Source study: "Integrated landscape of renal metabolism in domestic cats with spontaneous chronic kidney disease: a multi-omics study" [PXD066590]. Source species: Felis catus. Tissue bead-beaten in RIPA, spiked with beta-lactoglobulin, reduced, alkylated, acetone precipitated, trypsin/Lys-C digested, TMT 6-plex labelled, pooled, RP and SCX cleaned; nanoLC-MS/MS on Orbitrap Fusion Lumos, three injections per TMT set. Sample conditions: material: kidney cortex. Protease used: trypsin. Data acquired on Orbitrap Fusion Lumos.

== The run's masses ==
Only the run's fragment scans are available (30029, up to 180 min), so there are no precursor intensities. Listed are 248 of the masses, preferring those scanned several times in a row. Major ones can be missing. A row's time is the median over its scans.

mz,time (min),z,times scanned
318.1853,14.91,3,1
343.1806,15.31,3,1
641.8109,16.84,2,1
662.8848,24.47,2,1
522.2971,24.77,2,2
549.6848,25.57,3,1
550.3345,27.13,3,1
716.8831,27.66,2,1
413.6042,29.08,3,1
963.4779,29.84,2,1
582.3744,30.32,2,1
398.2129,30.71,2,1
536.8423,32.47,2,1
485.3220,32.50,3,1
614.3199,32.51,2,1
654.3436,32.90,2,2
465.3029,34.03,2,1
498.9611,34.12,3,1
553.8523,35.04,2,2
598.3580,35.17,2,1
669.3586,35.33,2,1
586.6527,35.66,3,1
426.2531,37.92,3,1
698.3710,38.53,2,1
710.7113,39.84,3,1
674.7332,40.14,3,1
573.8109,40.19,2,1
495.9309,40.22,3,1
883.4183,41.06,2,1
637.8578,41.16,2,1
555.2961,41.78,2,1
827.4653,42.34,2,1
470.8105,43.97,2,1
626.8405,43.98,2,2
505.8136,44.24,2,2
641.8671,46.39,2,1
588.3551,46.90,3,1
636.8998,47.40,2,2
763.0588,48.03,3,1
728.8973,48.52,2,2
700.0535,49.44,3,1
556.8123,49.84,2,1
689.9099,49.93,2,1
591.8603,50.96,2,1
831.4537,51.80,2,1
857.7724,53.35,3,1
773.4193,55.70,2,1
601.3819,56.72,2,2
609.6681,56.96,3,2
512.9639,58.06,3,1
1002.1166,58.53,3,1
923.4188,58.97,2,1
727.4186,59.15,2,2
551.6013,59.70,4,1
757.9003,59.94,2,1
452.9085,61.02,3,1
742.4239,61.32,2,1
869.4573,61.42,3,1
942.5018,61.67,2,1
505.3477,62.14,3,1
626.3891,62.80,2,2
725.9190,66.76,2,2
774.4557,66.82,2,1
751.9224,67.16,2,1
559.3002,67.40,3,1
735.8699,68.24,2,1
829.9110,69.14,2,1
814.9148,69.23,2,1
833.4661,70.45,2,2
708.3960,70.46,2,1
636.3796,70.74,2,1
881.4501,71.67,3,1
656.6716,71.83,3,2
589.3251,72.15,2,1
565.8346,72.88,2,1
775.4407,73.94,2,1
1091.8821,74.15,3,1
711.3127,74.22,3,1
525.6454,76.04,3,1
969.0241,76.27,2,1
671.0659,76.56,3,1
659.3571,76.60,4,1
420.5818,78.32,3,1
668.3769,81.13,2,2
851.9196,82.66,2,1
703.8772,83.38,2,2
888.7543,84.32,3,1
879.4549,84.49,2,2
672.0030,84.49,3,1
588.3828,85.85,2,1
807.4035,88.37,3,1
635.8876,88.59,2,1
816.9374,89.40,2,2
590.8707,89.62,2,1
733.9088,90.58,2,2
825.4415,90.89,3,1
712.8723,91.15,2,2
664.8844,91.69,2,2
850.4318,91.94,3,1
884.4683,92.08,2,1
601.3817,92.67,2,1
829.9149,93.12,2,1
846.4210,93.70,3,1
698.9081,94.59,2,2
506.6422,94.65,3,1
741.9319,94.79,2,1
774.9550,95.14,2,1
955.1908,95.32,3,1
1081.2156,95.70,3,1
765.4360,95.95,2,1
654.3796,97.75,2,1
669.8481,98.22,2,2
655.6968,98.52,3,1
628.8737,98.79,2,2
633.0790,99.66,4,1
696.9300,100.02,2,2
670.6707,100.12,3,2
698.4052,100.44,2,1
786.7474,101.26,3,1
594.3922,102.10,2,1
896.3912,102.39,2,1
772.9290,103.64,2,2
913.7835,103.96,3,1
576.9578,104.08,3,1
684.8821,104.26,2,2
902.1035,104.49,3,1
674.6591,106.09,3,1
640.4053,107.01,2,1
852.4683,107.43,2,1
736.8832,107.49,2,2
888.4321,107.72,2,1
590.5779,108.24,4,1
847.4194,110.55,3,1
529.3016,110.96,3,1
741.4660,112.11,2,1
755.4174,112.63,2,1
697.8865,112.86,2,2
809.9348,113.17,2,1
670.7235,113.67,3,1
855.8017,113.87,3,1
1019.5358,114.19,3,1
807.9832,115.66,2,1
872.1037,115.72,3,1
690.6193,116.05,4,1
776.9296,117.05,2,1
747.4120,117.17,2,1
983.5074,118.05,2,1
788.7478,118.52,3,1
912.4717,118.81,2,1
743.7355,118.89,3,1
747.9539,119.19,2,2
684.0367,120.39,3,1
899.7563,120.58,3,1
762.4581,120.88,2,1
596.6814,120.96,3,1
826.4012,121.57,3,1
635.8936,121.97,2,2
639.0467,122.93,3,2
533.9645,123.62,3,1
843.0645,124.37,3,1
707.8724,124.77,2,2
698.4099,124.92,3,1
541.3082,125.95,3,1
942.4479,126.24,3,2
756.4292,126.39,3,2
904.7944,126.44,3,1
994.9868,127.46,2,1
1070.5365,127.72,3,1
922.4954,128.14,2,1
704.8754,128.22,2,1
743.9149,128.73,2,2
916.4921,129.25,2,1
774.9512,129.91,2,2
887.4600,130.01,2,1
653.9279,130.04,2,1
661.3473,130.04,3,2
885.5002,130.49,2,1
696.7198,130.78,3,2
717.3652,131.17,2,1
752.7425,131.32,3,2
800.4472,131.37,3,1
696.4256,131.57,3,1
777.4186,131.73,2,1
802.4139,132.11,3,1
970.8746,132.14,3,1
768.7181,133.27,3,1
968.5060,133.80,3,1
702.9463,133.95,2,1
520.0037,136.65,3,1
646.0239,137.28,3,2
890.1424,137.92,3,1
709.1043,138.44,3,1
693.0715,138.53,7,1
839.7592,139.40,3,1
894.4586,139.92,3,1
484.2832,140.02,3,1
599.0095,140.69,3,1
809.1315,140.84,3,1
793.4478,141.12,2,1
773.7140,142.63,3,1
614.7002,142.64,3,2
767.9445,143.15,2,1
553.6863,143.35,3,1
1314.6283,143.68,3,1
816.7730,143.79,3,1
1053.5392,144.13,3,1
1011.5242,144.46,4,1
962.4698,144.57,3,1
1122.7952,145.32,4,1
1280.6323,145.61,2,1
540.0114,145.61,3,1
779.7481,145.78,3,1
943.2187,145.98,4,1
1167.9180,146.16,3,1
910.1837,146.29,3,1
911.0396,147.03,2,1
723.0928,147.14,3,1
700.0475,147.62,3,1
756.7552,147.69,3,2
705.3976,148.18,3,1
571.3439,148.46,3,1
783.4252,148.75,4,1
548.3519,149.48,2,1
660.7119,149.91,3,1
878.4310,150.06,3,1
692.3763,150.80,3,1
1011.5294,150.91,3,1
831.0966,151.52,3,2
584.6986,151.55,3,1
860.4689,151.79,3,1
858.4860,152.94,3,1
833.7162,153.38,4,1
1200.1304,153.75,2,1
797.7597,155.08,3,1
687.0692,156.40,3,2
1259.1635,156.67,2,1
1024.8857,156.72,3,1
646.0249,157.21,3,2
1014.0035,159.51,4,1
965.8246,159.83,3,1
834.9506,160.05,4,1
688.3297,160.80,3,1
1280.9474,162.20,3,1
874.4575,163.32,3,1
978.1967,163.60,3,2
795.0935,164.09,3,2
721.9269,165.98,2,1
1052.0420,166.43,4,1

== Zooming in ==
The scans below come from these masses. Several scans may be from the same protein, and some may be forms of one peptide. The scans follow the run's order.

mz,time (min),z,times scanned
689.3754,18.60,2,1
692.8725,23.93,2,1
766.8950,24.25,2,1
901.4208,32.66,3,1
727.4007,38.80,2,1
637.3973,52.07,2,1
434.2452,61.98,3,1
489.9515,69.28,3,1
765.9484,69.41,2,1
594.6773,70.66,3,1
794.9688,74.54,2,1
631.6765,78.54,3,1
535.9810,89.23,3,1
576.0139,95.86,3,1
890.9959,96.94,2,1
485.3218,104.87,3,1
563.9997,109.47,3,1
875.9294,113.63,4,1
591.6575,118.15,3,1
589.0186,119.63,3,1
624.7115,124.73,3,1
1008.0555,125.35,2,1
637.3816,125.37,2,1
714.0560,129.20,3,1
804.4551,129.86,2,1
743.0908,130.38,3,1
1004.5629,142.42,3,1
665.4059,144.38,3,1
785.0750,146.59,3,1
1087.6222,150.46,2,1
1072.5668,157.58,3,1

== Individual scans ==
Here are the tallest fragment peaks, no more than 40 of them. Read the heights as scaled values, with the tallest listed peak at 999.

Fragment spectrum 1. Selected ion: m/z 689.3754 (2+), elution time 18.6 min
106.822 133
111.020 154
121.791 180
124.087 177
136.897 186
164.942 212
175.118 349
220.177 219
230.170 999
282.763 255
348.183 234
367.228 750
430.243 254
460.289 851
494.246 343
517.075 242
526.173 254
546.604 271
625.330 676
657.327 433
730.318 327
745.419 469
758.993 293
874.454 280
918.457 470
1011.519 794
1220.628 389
Ions assigned: y1 175.118, y4 460.289, y7 745.419, y8 874.454, y9 1011.519, b1 367.228, b6 918.457, b7-H2O²⁺ 494.246, intact tag 230.170
Likeliest peptide: [TMT6plex]-HHEAVDSVVR
Match probability: 99%
Not ruled out: none

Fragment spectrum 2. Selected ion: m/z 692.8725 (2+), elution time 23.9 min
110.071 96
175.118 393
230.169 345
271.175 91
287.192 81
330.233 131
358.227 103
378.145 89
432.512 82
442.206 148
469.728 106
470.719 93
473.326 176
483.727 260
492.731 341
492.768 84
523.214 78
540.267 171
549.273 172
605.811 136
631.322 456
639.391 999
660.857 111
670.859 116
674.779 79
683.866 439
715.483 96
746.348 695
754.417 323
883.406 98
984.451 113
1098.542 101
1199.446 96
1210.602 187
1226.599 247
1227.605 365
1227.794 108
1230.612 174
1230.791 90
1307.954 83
Ions assigned: y1 175.118, y5 639.391, y6 754.417, y10 1098.542, b1 287.192, b2 358.227, b5 631.322, b6 746.348, b7 883.406, b7²⁺ 442.206, b8 984.451, b8²⁺ 492.731, b9²⁺ 549.273, b10²⁺ 605.811, y2-NH3 271.175, b8-H2O²⁺ 483.727, b9-H2O²⁺ 540.267, a2 330.233, precursor-H2O²⁺ 683.866, Imm-H 110.071, intact tag 230.169
Likeliest peptide: [TMT6plex]-GAGTDDHTLIR
Match probability: 99%
Not ruled out: none

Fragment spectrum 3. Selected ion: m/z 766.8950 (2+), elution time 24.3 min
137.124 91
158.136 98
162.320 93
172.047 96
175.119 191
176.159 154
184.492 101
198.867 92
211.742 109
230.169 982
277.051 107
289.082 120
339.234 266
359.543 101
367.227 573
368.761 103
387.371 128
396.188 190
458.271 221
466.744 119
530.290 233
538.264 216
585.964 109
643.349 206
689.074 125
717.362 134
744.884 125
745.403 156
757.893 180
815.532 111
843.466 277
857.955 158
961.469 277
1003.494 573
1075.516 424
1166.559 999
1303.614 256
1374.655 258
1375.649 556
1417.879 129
Ions assigned: y1 175.119, y4 458.271, y6 643.349, y8 843.466, y9 1003.494, y10 1166.559, b1 367.227, b2 530.290, b6 961.469, b7 1075.516, b7²⁺ 538.264, a1 339.234, precursor-H2O²⁺ 757.893, intact tag 230.169
Likeliest peptide: [TMT6plex]-HYC[Carbamidomethyl]TVANPVSR
Match probability: 99%
Not ruled out: none

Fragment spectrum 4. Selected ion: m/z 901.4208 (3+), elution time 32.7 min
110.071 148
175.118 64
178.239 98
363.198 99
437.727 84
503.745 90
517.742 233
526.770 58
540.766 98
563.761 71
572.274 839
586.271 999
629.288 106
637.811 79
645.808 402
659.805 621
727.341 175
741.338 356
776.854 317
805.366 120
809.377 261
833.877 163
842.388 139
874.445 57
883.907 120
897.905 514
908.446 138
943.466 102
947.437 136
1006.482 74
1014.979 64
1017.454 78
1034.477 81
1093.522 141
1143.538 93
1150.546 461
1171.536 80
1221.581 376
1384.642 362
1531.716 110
Ions assigned: y1 175.118, y3 363.198, y7 809.377, y8 908.446, y10 1093.522, y11 1150.546, y12 1221.581, y13 1384.642, y14 1531.716, b5 874.445, b5²⁺ 437.727, b6 1034.477, b6²⁺ 517.742, b7 1171.536, b7²⁺ 586.271, b8²⁺ 659.805, b9²⁺ 741.338, b10²⁺ 776.854, b11²⁺ 805.366, b12²⁺ 833.877, b13²⁺ 897.905, b14²⁺ 947.437, y6-NH3 629.288, b6-NH3 1017.454, a6 1006.482, a7 1143.538, Imm-H 110.071
Likeliest peptide: [TMT6plex]-TREEEC[Carbamidomethyl]HFYAGGQVYPGETSR
Match probability: 99%
Not ruled out: none

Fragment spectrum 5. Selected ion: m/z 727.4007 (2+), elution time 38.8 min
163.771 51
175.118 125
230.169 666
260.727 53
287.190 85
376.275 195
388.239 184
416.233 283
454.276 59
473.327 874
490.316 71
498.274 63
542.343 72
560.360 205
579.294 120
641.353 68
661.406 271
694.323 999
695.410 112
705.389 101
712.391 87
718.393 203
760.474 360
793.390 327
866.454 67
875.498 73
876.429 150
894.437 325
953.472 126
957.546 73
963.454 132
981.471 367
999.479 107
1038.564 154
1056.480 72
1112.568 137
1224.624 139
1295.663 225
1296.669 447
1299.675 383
Ions assigned: y1 376.275, y2 473.327, y3 560.360, y4 661.406, y5 760.474, y6 875.498, y7 1038.564, b1 287.190, b2 416.233, b3 579.294, b4 694.323, b5 793.390, b6 894.437, b7 981.471, y3-H2O 542.343, b6-H2O 876.429, b7-H2O 963.454, a2 388.239, a7 953.472, precursor-H2O²⁺ 718.393, intact tag 230.169
Likeliest peptide: [TMT6plex]-GEYDVTSPK[TMT6plex]
Match probability: 99%
Not ruled out: none

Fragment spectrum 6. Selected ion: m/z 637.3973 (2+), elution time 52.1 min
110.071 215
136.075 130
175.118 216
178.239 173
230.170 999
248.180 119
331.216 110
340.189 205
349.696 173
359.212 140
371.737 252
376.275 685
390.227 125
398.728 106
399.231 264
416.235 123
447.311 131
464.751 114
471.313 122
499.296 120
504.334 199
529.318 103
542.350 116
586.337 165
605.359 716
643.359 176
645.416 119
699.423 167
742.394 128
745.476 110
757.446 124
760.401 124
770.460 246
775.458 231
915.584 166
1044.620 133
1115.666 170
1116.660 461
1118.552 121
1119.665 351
Ions assigned: y1 376.275, y2 504.334, y5 745.476, y7 915.584, b1 359.212, b2 416.235, b3 529.318, b4 586.337, b5 699.423, b6 770.460, a1 331.216, intact tag 230.170
Likeliest peptide: [TMT6plex]-EGLGLAQK[TMT6plex]
Match probability: 99%
Not ruled out: none

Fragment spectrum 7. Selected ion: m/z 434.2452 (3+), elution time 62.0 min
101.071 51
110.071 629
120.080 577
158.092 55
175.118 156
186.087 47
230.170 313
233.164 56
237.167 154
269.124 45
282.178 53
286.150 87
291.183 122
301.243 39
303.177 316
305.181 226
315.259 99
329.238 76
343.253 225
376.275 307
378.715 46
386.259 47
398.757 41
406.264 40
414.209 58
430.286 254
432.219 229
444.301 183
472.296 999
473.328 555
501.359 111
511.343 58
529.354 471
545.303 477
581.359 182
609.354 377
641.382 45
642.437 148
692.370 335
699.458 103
Ions assigned: y1 175.118, y2 303.177, y3 432.219, y4 545.303, y5 692.370, b1 343.253, b2 472.296, b3 609.354, b3²⁺ 305.181, b4²⁺ 378.715, y1-NH3 158.092, y2-NH3 286.150, y3-H2O 414.209, a1 315.259, a2 444.301, a3 581.359, Imm-Q 101.071, Imm-H 110.071, Imm-F 120.080, intact tag 230.170
Likeliest peptide: [TMT6plex]-LEHFLEQR
Match probability: 99%
Not ruled out: none

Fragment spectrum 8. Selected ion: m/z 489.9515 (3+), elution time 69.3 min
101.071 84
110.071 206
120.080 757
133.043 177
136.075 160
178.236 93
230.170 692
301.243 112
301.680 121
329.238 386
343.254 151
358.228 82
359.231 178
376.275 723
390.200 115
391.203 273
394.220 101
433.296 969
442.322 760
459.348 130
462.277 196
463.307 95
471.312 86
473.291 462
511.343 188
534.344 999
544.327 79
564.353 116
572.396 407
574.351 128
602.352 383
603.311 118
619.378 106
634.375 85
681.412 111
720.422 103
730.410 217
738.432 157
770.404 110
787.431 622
Ions assigned: y1 376.275, y2 433.296, y3 534.344, y4 681.412, y5 738.432, b1 329.238, b2 442.322, b3 602.352, b4 730.410, b5 787.431, y5-H2O 720.422, b5-NH3 770.404, a1 301.243, a3 574.351, Imm-Q 101.071, Imm-F 120.080, Imm-C(cam) 133.043, intact tag 230.170
Likeliest peptide: [TMT6plex]-VIC[Carbamidomethyl]QGFTGK[TMT6plex]
Match probability: 99%
Not ruled out: none

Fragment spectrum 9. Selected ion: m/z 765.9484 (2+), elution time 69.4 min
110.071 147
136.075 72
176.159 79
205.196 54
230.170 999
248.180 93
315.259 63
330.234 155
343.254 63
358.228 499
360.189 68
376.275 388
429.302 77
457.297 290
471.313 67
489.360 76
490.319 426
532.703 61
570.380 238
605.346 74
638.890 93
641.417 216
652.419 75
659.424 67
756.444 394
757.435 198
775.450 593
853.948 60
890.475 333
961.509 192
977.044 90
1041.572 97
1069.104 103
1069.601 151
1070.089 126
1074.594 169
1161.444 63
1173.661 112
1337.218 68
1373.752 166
Ions assigned: y1 376.275, y2 490.319, y3 605.346, y5 775.450, y6 890.475, y7 961.509, y8 1074.594, y9 1173.661, b1 358.228, b2 457.297, b3 570.380, b4 641.417, b5 756.444, b8 1041.572, a1 330.234, a2 429.302, precursor-NH3²⁺ 757.435, intact tag 230.170
Likeliest peptide: [TMT6plex]-QVLADGLDNK[TMT6plex]
Match probability: 99%
Not ruled out: none

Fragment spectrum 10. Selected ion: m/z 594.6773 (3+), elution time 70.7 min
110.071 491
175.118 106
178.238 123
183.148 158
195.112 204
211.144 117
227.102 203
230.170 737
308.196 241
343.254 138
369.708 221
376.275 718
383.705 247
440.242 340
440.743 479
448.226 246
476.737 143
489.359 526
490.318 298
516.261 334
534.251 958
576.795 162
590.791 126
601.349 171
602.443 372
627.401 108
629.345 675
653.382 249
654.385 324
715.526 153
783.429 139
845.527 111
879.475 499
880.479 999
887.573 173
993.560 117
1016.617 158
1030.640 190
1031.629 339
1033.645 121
Ions assigned: y1 376.275, y2 489.359, y3 602.443, y4 715.526, y6 887.573, y7 1016.617, b3 516.261, b4 629.345, b5²⁺ 383.705, b6²⁺ 448.226, b7²⁺ 476.737, b8²⁺ 534.251, b9²⁺ 590.791, a4 601.349, Imm-H 110.071, intact tag 230.170
Likeliest peptide: [TMT6plex]-DGNLHEGDIILK[TMT6plex]
Match probability: 99%
Not ruled out: none

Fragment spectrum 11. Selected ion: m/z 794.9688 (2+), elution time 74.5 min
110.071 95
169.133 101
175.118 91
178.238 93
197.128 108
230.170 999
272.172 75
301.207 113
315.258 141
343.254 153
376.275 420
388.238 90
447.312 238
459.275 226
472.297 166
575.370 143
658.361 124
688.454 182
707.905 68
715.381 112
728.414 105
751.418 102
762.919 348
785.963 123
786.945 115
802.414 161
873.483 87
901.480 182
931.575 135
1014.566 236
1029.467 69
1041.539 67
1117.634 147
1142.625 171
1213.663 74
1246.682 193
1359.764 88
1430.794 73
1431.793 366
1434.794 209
Ions assigned: y1 376.275, y2 447.312, y3 575.370, y4 688.454, y7 931.575, y9 1117.634, y10 1246.682, b1 343.254, b2 472.297, b4 658.361, b5 715.381, b6 802.414, b7 901.480, b8 1014.566, b9 1142.625, b10 1213.663, a1 315.258, a7 873.483, precursor-H2O²⁺ 785.963, intact tag 230.170
Likeliest peptide: [TMT6plex]-IEGEGSVLQAK[TMT6plex]
Match probability: 99%
Not ruled out: none

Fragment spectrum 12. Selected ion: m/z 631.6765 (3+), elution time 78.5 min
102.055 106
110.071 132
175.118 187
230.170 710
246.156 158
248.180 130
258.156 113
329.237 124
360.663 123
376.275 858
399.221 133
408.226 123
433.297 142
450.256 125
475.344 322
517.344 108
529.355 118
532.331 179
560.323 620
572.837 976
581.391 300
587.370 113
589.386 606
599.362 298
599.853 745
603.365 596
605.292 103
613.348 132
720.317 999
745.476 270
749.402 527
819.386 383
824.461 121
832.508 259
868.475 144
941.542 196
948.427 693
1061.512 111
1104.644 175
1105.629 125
Ions assigned: y1 376.275, y2 475.344, y3 589.386, y5 745.476, y6 832.508, b4 605.292, b5 720.317, b6 819.386, b7 948.427, b8 1061.512, Imm-E 102.055, intact tag 230.170
Likeliest peptide: [TMT6plex]-ASGC[Carbamidomethyl]DVELSGVNVK[TMT6plex]
Match probability: 99%
Not ruled out: none

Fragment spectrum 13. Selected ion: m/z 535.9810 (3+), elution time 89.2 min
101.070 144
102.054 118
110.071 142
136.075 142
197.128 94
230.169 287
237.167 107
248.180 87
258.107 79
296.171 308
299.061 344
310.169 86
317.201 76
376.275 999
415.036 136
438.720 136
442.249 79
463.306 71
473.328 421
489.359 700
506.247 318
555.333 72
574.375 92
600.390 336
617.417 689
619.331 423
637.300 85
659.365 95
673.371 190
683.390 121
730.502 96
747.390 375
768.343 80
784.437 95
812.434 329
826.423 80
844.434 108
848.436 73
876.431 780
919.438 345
Ions assigned: y1 376.275, y2 489.359, y3 617.417, y4 730.502, b2 506.247, b3 619.331, b4 747.390, b5 876.431, y3-NH3 600.390, b2-CH4SO 442.249, b3-CH4SO 555.333, b4-CH4SO 683.390, b5-CH4SO 812.434, a5 848.436, int(QE) 258.107, Imm-Q 101.070, Imm-E 102.054, intact tag 230.169
Likeliest peptide: [TMT6plex]-M[Oxidation]EIQEIQLK[TMT6plex]
Match probability: 50%
Not ruled out: [TMT6plex]-M[Oxidation]ELQEIQLK[TMT6plex] (prob. 50%)
I/L variants: identical fragment masses.

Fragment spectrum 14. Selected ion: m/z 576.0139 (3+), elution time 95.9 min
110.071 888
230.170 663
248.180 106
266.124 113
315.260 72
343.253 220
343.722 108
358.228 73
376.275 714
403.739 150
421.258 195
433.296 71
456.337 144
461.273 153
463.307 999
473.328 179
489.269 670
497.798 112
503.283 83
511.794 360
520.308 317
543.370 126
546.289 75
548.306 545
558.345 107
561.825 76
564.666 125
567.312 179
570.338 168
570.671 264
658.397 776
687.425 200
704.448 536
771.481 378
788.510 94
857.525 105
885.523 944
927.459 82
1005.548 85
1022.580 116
Ions assigned: y1 376.275, y2 463.307, y4 704.448, y5²⁺ 421.258, b1 343.253, b2 456.337, b3 543.370, b4 658.397, b5 771.481, b6 885.523, b7 1022.580, b7²⁺ 511.794, y4-NH3 687.425, y4-H2O²⁺ 343.722, b7-NH3 1005.548, b7-NH3²⁺ 503.283, b8-NH3²⁺ 567.312, a1 315.260, a6 857.525, precursor-NH3³⁺ 570.338, int(HQ) 266.124, Imm-H 110.071, intact tag 230.170, precursor-NH3³⁺ iso1 570.671
Likeliest peptide: [TMT6plex]-LLSDLNHQISK[TMT6plex]
Match probability: 99%
Not ruled out: none

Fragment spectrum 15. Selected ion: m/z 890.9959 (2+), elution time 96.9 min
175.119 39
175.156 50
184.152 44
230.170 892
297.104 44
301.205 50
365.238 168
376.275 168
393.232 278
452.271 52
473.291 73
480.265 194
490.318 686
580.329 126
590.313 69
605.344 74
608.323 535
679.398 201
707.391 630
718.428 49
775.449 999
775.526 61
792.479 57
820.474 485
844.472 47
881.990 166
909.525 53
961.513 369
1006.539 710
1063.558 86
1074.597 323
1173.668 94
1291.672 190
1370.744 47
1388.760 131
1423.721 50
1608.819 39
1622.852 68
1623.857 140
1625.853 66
Relative to scan 9, this peptide measures about 250.10 Da heavier. The peaks in common include that scan's y1, y2, y3, y5, y7, y8 and y9. Moved by the same mass: that scan's b1 to 608.323 (b3 here), b2 to 707.391 (b4 here), b3 to 820.474 (b5 here), b5 to 1006.539 (b7 here), b8 to 1291.672 (b10 here).
Ions assigned: y1 376.275, y2 490.318, y3 605.344, y4 718.428, y5 775.449, y7 961.513, y8 1074.597, y9 1173.668, y11 1388.760, b1 393.232, b2 480.265, b3 608.323, b4 707.391, b5 820.474, b7 1006.539, b8 1063.558, b10 1291.672, y2-NH3 473.291, y11-H2O 1370.744, b3-H2O 590.313, a1 365.238, a2 452.271, a3 580.329, a4 679.398, a5 792.479, precursor-H2O²⁺ 881.990, intact tag 230.170
Likeliest peptide: [TMT6plex]-YSQVLADGLDNK[TMT6plex]
Match probability: 99%
Not ruled out: none

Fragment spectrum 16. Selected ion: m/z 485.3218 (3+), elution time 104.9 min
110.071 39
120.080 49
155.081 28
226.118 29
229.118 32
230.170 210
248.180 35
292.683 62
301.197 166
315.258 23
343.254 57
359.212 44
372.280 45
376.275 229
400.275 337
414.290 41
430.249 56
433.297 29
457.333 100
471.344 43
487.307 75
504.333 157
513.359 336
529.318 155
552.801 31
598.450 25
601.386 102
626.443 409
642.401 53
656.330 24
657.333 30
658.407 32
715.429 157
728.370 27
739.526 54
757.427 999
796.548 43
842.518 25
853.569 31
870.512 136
Ions assigned: y1 376.275, y2 504.333, y3 601.386, y3²⁺ 301.197, y4 658.407, y5 715.429, b2 400.275, b3 513.359, b4 626.443, b5 739.526, b6 796.548, b7 853.569, y2-NH3 487.307, y3-NH3²⁺ 292.683, a2 372.280, a4 598.450, int(GP) 155.081, int(PQ) 226.118, intact tag 230.170
Likeliest peptide: [TMT6plex]-AVILIGGPQK[TMT6plex]
Match probability: 99%
Not ruled out: none

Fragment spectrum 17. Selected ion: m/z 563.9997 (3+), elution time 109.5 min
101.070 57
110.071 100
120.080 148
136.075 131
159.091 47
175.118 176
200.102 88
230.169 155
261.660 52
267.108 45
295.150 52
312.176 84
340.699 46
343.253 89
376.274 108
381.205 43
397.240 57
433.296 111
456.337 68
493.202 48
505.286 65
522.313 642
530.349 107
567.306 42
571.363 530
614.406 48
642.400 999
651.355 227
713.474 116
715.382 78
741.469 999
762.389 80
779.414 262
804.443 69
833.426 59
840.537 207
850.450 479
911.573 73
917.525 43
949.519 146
Ions assigned: y1 175.118, y2 312.176, y4 522.313, y4²⁺ 261.660, y5 651.355, y6 779.414, y7 850.450, y8 949.519, b1 343.253, b2 456.337, b3 571.363, b4 642.400, b5 741.469, b6 840.537, b7 911.573, y2-NH3 295.150, y4-NH3 505.286, y6-NH3 762.389, y6-H2O²⁺ 381.205, y7-NH3 833.426, a4 614.406, a5 713.474, int(AQ) 200.102, Imm-Q 101.070, Imm-H 110.071, intact tag 230.169
Likeliest peptide: [TMT6plex]-ILDAVVAQEPLHR
Match probability: 99%
Not ruled out: none

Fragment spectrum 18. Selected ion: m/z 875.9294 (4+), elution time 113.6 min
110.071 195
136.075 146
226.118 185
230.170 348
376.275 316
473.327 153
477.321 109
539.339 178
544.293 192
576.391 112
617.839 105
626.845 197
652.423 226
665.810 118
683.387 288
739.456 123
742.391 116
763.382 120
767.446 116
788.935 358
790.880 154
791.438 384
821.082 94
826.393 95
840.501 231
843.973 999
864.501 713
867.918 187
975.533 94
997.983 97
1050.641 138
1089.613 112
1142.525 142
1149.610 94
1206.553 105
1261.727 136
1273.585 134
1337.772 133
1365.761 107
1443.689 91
Ions assigned: y1 376.275, y2 539.339, y3 652.423, y4 767.446, y5 864.501, y7 1089.613, b9 1273.585, b10²⁺ 665.810, b11 1443.689, b12²⁺ 790.880, b13²⁺ 826.393, b16²⁺ 997.983, b18²⁺ 1142.525, b19²⁺ 1206.553, y6-NH3 975.533, b14-H2O²⁺ 867.918, int(QP) 226.118, Imm-H 110.071, Imm-Y 136.075, intact tag 230.170
Likeliest peptide: [TMT6plex]-GFHTEEDIDGLHATIEC[Carbamidomethyl]EQPQPDLYK[TMT6plex]
Match probability: 99%
Not ruled out: none

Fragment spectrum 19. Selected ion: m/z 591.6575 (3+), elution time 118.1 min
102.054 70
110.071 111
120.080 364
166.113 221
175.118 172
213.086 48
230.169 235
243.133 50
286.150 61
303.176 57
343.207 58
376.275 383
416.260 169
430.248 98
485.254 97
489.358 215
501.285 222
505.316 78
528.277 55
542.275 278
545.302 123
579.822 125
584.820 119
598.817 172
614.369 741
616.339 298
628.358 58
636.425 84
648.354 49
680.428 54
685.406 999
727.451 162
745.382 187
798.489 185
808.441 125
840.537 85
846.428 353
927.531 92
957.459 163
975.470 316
Ions assigned: y1 175.118, y2 303.176, y3 416.260, y4 545.302, y5 616.339, y6 745.382, y7 846.428, y8 975.470, b2 430.248, b3 501.285, b4 614.369, b5 685.406, b6 798.489, b7 927.531, y2-NH3 286.150, y4-NH3 528.277, y8-H2O 957.459, int(IE) 243.133, Imm-E 102.054, intact tag 230.169
Likeliest peptide: [TMT6plex]-AEALAIETEAELQR
Match probability: 99%
Not ruled out: none

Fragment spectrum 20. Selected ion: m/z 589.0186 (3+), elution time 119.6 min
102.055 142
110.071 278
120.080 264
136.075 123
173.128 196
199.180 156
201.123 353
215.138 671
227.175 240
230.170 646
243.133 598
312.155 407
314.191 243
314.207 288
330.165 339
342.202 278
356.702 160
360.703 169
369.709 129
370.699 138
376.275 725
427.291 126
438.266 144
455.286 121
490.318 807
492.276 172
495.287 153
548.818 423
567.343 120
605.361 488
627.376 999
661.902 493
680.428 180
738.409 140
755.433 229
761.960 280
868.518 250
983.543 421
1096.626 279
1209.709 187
Ions assigned: y1 376.275, y2 490.318, y3 627.376, y3²⁺ 314.191, y4 755.433, y5 868.518, y6 983.543, y6²⁺ 492.276, y7 1096.626, y7²⁺ 548.818, y8 1209.709, y8²⁺ 605.361, y9²⁺ 661.902, y11²⁺ 761.960, b2 243.133, b3 330.165, y4-NH3 738.409, y4-NH3²⁺ 369.709, b3-H2O 312.155, a2 215.138, int(SL-CO) 173.128, int(LL-CO) 199.180, int(SL) 201.123, int(LL) 227.175, int(SLL) 314.207, int(LLD) 342.202, int(SLLL) 427.291, int(LLLD) 455.286, Imm-E 102.055, Imm-H 110.071, intact tag 230.170
Likeliest peptide: LESLLLLDLQHNK[TMT6plex]
Match probability: 99%
Not ruled out: none

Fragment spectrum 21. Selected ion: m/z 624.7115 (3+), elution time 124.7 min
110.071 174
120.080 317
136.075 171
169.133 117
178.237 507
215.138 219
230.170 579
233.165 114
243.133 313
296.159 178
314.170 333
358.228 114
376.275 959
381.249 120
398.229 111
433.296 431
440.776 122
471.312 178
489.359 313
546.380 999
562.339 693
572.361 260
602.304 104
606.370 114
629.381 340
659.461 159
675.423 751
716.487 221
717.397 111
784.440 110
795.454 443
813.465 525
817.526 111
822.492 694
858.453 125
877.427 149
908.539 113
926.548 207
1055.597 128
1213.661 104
Ions assigned: y1 376.275, y2 489.359, y3 546.380, y4 659.461, y5 716.487, y6 817.526, b1 358.228, b2 471.312, b3 572.361, b4 629.381, b6 813.465, b7 926.548, b8 1055.597, b10 1213.661, b6-H2O 795.454, b7-H2O 908.539, int(IT) 215.138, int(LE) 243.133, intact tag 230.170
Likeliest peptide: [TMT6plex]-QITGPSLETGLGLK[TMT6plex]
Match probability: 99%
Not ruled out: none

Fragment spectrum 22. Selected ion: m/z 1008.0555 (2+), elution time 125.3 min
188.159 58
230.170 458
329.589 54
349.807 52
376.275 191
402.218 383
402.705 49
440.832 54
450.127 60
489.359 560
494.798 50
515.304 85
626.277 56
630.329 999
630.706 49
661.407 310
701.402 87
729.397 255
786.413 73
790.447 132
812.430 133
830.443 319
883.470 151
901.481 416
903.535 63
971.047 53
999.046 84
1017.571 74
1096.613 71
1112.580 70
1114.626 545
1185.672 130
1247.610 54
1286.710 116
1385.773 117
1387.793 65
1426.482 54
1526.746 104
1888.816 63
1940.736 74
Ions assigned: y1 376.275, y2 489.359, y4 661.407, y5 790.447, y6 903.535, y7 1017.571, y8 1114.626, y9 1185.672, y10 1286.710, y11 1385.773, b2 402.218, b3 515.304, b4 630.329, b5 729.397, b6 830.443, b7 901.481, b9 1112.580, b13 1526.746, y8-H2O 1096.613, b6-H2O 812.430, b7-H2O 883.470, a5 701.402, precursor-H2O²⁺ 999.046, int(PNLEGD) 626.277, intact tag 230.170
Likeliest peptide: [TMT6plex]-GDLDVTAPNLEGDLK[TMT6plex]
Match probability: 99%
Not ruled out: none

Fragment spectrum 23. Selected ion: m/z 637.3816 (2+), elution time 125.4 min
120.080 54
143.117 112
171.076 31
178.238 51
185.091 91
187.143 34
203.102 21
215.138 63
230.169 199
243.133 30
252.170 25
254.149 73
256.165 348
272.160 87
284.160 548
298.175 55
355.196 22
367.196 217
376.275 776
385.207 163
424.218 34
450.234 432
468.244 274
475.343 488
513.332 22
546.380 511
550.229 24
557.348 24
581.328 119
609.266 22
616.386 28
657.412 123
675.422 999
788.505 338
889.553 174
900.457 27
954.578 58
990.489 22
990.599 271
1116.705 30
Ions assigned: y1 376.275, y2 475.343, y3 546.380, y4 675.422, y5 788.505, y6 889.553, y7 990.599, b2 171.076, b3 284.160, b4 385.207, y4-H2O 657.412, b4-H2O 367.196, b5-H2O 468.244, b6-H2O 581.328, a3 256.165, int(TT-H2O) 185.091, int(IT-CO) 187.143, int(TT) 203.102, int(IT) 215.138, int(IE) 243.133, int(GIT-H2O) 254.149, int(GIT) 272.160, intact tag 230.169
Likeliest peptide: [Acetyl]-AGITTIEAVK[TMT6plex]
Match probability: 99%
Not ruled out: none

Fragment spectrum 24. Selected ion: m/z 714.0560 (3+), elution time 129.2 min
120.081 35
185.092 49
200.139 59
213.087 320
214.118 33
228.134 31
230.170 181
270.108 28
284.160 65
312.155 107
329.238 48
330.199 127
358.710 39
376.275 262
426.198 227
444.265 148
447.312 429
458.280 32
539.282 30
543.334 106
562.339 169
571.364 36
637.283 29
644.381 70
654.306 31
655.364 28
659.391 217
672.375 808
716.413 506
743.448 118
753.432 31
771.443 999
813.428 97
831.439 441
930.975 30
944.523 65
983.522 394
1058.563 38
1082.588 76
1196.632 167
Ions assigned: y1 376.275, y2 447.312, y3 562.339, y4 659.391, y4²⁺ 330.199, y5 716.413, y5²⁺ 358.710, y6 831.439, y7 944.523, y8 1058.563, b1 329.238, b2 444.265, b3 543.334, b4 672.375, b5 771.443, b7 983.522, b8 1082.588, b9 1196.632, y6-H2O 813.428, b5-H2O 753.432, a4 644.381, a5 743.448, int(PD-CO) 185.092, int(NI-CO) 200.139, int(PD) 213.087, int(VN) 214.118, int(NI) 228.134, int(DGP) 270.108, int(VPD) 312.155, int(PDVN) 426.198, int(PDVNI) 539.282, int(PDVNID) 654.306, intact tag 230.170
Likeliest peptide: [TMT6plex]-VDVEVPDVNIDGPDAK[TMT6plex]
Match probability: 99%
Not ruled out: none

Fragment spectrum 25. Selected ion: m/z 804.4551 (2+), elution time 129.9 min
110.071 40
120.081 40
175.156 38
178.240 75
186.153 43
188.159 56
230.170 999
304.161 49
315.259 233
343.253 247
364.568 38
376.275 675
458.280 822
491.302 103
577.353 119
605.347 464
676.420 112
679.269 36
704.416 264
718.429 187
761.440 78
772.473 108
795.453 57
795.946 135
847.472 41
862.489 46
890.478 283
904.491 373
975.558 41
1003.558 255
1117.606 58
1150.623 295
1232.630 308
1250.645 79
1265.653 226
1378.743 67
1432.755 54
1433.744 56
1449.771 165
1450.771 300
Ions assigned: y1 376.275, y2 491.302, y4 718.429, y5 847.472, y6 904.491, y8 1150.623, y9 1265.653, b1 343.253, b2 458.280, b3 605.347, b4 704.416, b5 761.440, b6 890.478, b7 1003.558, b8 1117.606, b9 1232.630, a1 315.259, a3 577.353, a4 676.420, a6 862.489, precursor-H2O²⁺ 795.453, precursor-NH3²⁺ 795.946, Imm-F 120.081, intact tag 230.170
Likeliest peptide: [TMT6plex]-IDFVGELNDK[TMT6plex]
Match probability: 99%
Not ruled out: none

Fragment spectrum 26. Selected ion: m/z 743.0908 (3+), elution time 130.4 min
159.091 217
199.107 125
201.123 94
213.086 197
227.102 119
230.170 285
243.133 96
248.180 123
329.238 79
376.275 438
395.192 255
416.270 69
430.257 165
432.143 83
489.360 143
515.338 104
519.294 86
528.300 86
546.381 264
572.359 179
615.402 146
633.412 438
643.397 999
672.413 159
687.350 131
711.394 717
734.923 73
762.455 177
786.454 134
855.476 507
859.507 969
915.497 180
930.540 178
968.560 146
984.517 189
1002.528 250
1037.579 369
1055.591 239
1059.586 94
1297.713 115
Ions assigned: y1 376.275, y2 489.360, y3 546.381, y4 633.412, y5 762.455, y6 859.507, y6²⁺ 430.257, y7 930.540, y8 1059.586, b1 329.238, b2 416.270, b3 515.338, b4 572.359, b5 643.397, b7 855.476, b8 968.560, b9 1055.591, b11 1297.713, y4-H2O 615.402, b9-H2O 1037.579, int(PE-CO) 199.107, int(LS) 201.123, int(PD) 213.086, int(PE) 227.102, int(LE) 243.133, intact tag 230.170
Likeliest peptide: [TMT6plex]-VSVGAPDLSLEAPESGIK[TMT6plex]
Match probability: 99%
Not ruled out: none

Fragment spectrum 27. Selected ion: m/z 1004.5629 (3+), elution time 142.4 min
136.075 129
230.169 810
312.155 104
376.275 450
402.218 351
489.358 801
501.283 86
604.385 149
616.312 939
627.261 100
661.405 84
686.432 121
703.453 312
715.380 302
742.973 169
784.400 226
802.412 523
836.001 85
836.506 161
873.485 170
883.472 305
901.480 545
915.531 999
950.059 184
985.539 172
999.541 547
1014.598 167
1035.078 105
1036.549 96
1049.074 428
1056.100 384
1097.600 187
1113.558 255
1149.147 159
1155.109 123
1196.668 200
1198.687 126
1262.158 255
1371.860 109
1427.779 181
Ions assigned: y1 376.275, y2 489.358, y3 604.385, y4 703.453, y6 915.531, y7 1014.598, y8 1371.860, y8²⁺ 686.432, y9²⁺ 742.973, y11²⁺ 836.001, y13²⁺ 950.059, y15²⁺ 1056.100, y17²⁺ 1149.147, y18²⁺ 1198.687, b2 402.218, b3 501.283, b4 616.312, b5 715.380, b6 802.412, b7 901.480, b9 1113.558, b15²⁺ 999.541, b16²⁺ 1049.074, b17²⁺ 1097.600, b18²⁺ 1155.109, b20²⁺ 1262.158, b6-H2O 784.400, b7-H2O 883.472, a7 873.485, int(VPD) 312.155, int(PDVEGE) 627.261, intact tag 230.169, y11²⁺ iso1 836.506
Likeliest peptide: [TMT6plex]-GDVDVSVPDVEGEIK[TMT6plex]VPDVDIK[TMT6plex]
Match probability: 99%
Not ruled out: none

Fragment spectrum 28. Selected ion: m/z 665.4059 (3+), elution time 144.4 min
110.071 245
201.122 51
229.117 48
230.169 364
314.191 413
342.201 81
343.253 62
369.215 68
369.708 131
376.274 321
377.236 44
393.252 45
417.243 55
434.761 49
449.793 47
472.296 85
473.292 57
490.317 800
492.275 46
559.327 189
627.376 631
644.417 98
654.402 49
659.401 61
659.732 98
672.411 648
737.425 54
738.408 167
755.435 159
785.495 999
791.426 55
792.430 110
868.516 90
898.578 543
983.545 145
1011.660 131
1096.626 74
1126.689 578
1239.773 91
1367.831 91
Relative to scan 20, this peptide measures about 229.16 Da heavier. The peaks in common include scan 20's y2, y3, y3²⁺, y4, y5, y6, y6²⁺ and y7. Shifted by that mass: scan 20's b2 to 472.296, b3 to 559.327.
Ions assigned: y1 376.274, y2 490.317, y3 627.376, y3²⁺ 314.191, y4 755.435, y5 868.516, y5²⁺ 434.761, y6 983.545, y6²⁺ 492.275, y7 1096.626, b1 343.253, b2 472.296, b3 559.327, b4 672.411, b5 785.495, b6 898.578, b7 1011.660, b8 1126.689, b9 1239.773, b10 1367.831, y2-NH3 473.292, y4-H2O 737.425, y4-NH3 738.408, y4-NH3²⁺ 369.708, b4-H2O 654.402, a4 644.417, precursor-H2O³⁺ 659.401, precursor-NH3³⁺ 659.732, int(SL) 201.122, int(LD) 229.117, int(LLD) 342.201, Imm-H 110.071, intact tag 230.169
Likeliest peptide: [TMT6plex]-LESLLLLDLQHNK[TMT6plex]
Match probability: 99%
Not ruled out: none

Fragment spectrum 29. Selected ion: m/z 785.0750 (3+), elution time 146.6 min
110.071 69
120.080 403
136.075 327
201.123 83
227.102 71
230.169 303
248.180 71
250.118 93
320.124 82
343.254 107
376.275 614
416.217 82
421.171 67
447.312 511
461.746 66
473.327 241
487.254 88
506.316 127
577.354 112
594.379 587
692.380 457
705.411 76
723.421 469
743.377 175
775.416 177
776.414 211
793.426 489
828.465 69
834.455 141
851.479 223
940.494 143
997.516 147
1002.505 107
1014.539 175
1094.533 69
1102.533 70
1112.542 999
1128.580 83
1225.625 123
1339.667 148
Ions assigned: y1 376.275, y2 447.312, y3 594.379, y4 723.421, y5 851.479, y6 1014.539, y7 1128.580, b1 343.254, b2 506.316, b3 577.354, b4 692.380, b5 793.426, b6 940.494, b7 997.516, b8 1112.542, b9 1225.625, b10 1339.667, y4-H2O 705.411, y5-NH3 834.455, b5-H2O 775.416, b8-H2O 1094.533, int(FGD) 320.124, int(YQE) 421.171, Imm-F 120.080, Imm-Y 136.075, intact tag 230.169
Likeliest peptide: [TMT6plex]-IYADTFGDINYQEFAK[TMT6plex]
Match probability: 99%
Not ruled out: none

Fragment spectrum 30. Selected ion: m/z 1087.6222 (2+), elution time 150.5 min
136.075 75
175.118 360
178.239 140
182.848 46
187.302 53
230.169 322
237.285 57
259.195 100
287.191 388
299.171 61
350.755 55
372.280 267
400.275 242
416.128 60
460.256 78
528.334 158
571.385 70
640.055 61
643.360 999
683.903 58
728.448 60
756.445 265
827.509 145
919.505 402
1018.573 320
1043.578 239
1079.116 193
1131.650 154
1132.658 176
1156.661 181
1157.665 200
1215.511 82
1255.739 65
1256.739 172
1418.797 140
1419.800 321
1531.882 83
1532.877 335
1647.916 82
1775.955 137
Ions assigned: y1 175.118, y5 571.385, y7 827.509, y9 1043.578, y10 1156.661, y11 1255.739, y12 1418.797, y13 1531.882, b1 287.191, b2 400.275, b3 528.334, b4 643.360, b5 756.445, b6 919.505, b7 1018.573, b8 1131.650, a1 259.195, a2 372.280, a5 728.448, precursor-NH3²⁺ 1079.116, int(QGL) 299.171, Imm-Y 136.075, intact tag 230.169, b8 iso1 1132.658, y10 iso1 1157.665
Likeliest peptide: [TMT6plex]-GIQDIYVLSEQQGLLLR
Match probability: 99%
Not ruled out: none

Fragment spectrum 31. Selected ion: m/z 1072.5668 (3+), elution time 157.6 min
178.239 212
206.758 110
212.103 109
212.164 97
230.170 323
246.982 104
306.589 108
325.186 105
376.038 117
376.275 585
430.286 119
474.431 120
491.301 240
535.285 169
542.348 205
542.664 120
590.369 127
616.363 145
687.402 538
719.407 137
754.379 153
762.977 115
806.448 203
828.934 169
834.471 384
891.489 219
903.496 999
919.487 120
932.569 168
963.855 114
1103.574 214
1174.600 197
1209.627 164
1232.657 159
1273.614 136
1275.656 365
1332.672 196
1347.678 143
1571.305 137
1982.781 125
Ions assigned: y1 376.275, y2 491.301, y3 590.369, y4 719.407, y5 806.448, y6 903.496, y9 1232.657, y10 1347.678, b2 430.286, b3 616.363, b4 687.402, b5 834.471, b6 891.489, b8 1103.574, b9 1174.600, b10 1275.656, b11 1332.672, int(PN) 212.103, int(PNI) 325.186, intact tag 230.170
Likeliest peptide: [TMT6plex]-SIWAFGPDATGPNILVDDTLPSEVDK[TMT6plex]
Match probability: 99%
Not ruled out: none

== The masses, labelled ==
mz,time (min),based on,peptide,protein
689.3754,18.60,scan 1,[TMT6plex]-HHEAVDSVVR,Receptor expression-enhancing protein 6 (A0ABI8A508)
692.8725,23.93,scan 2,[TMT6plex]-GAGTDDHTLIR,ANXA5
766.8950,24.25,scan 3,[TMT6plex]-HYC[Carbamidomethyl]TVANPVSR,MVP
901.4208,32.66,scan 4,[TMT6plex]-TREEEC[Carbamidomethyl]HFYAGGQVYPGETSR,PRDX4
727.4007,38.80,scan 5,[TMT6plex]-GEYDVTSPK[TMT6plex],AHNAK
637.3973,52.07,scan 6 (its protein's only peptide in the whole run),[TMT6plex]-EGLGLAQK[TMT6plex],CNOT3 (rests on one peptide)
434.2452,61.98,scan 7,[TMT6plex]-LEHFLEQR,Receptor expression-enhancing protein 6 (A0ABI8A508)
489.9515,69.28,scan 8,[TMT6plex]-VIC[Carbamidomethyl]QGFTGK[TMT6plex],SUCLG1
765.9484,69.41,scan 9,[TMT6plex]-QVLADGLDNK[TMT6plex],Small ribosomal subunit protein uS13 (A0ABI7VRD2)
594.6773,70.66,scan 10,[TMT6plex]-DGNLHEGDIILK[TMT6plex],TJP2
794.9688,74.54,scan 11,[TMT6plex]-IEGEGSVLQAK[TMT6plex],MVP
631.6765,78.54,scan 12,[TMT6plex]-ASGC[Carbamidomethyl]DVELSGVNVK[TMT6plex],AHNAK
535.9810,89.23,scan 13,[TMT6plex]-M[Oxidation]EIQEIQLK[TMT6plex] (I or L uncertain),TPM3
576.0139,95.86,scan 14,[TMT6plex]-LLSDLNHQISK[TMT6plex],PRDX4
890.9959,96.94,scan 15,[TMT6plex]-YSQVLADGLDNK[TMT6plex],Small ribosomal subunit protein uS13 (A0ABI7VRD2)
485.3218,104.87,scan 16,[TMT6plex]-AVILIGGPQK[TMT6plex],GMPPA
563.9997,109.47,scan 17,[TMT6plex]-ILDAVVAQEPLHR,EFTUD2
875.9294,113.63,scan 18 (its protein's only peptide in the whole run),[TMT6plex]-GFHTEEDIDGLHATIEC[Carbamidomethyl]EQPQPDLYK[TMT6plex],ATP11A (rests on one peptide)
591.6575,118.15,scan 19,[TMT6plex]-AEALAIETEAELQR,MVP
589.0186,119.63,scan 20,LESLLLLDLQHNK[TMT6plex],PRELP
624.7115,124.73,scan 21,[TMT6plex]-QITGPSLETGLGLK[TMT6plex],AHNAK
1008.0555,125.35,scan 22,[TMT6plex]-GDLDVTAPNLEGDLK[TMT6plex],AHNAK
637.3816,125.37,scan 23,[Acetyl]-AGITTIEAVK[TMT6plex],TPM3
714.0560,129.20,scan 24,[TMT6plex]-VDVEVPDVNIDGPDAK[TMT6plex],AHNAK
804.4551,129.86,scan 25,[TMT6plex]-IDFVGELNDK[TMT6plex],NPEPPS
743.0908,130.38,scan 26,[TMT6plex]-VSVGAPDLSLEAPESGIK[TMT6plex],AHNAK
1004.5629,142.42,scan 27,[TMT6plex]-GDVDVSVPDVEGEIK[TMT6plex]VPDVDIK[TMT6plex],AHNAK
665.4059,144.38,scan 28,[TMT6plex]-LESLLLLDLQHNK[TMT6plex],PRELP
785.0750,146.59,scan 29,[TMT6plex]-IYADTFGDINYQEFAK[TMT6plex],EFTUD2
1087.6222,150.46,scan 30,[TMT6plex]-GIQDIYVLSEQQGLLLR,MVP
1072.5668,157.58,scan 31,[TMT6plex]-SIWAFGPDATGPNILVDDTLPSEVDK[TMT6plex],EFTUD2

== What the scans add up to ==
- Scans 1 and 7: 2 peptides of Receptor expression-enhancing protein 6 (A0ABI8A508). These scans cover residues 123-130 and 262-271 of its 584 residues.
- Scans 3, 11, 19 and 30: 4 peptides of Major vault protein (MVP, A0ABI7ZBV4). These scans cover residues 57-67, 319-335, 735-745 and 748-761 of its 890 residues.
- Scans 4 and 14: 2 peptides of thioredoxin-dependent peroxiredoxin (PRDX4, A0ABI7W0Z5). These scans cover residues 81-101 and 211-221 of its 306 residues.
- Scans 5, 12, 21, 22, 24, 26 and 27: 7 peptides of PDZ domain-containing protein (AHNAK, A0ABI8ARC1). These scans cover residues 380-393, 711-719, 1337-1358, 1416-1431, 3418-3432, 5245-5262 and 5369-5382 of its 5751 residues.
- Scans 9 and 15: 2 peptides of Small ribosomal subunit protein uS13 (A0ABI7VRD2). These scans cover residues 95-106 of its 138 residues.
- Scans 13 and 23: 2 peptides of Tropomyosin 3 (TPM3, A0ABI7ZJF8). These scans cover residues 2-11 and 105-113 of its 248 residues.
- Scans 17, 29 and 31: 3 peptides of 116 kDa U5 small nuclear ribonucleoprotein component (EFTUD2, A0ABI7WSW4). These scans cover residues 335-350, 740-765 and 800-812 of its 981 residues.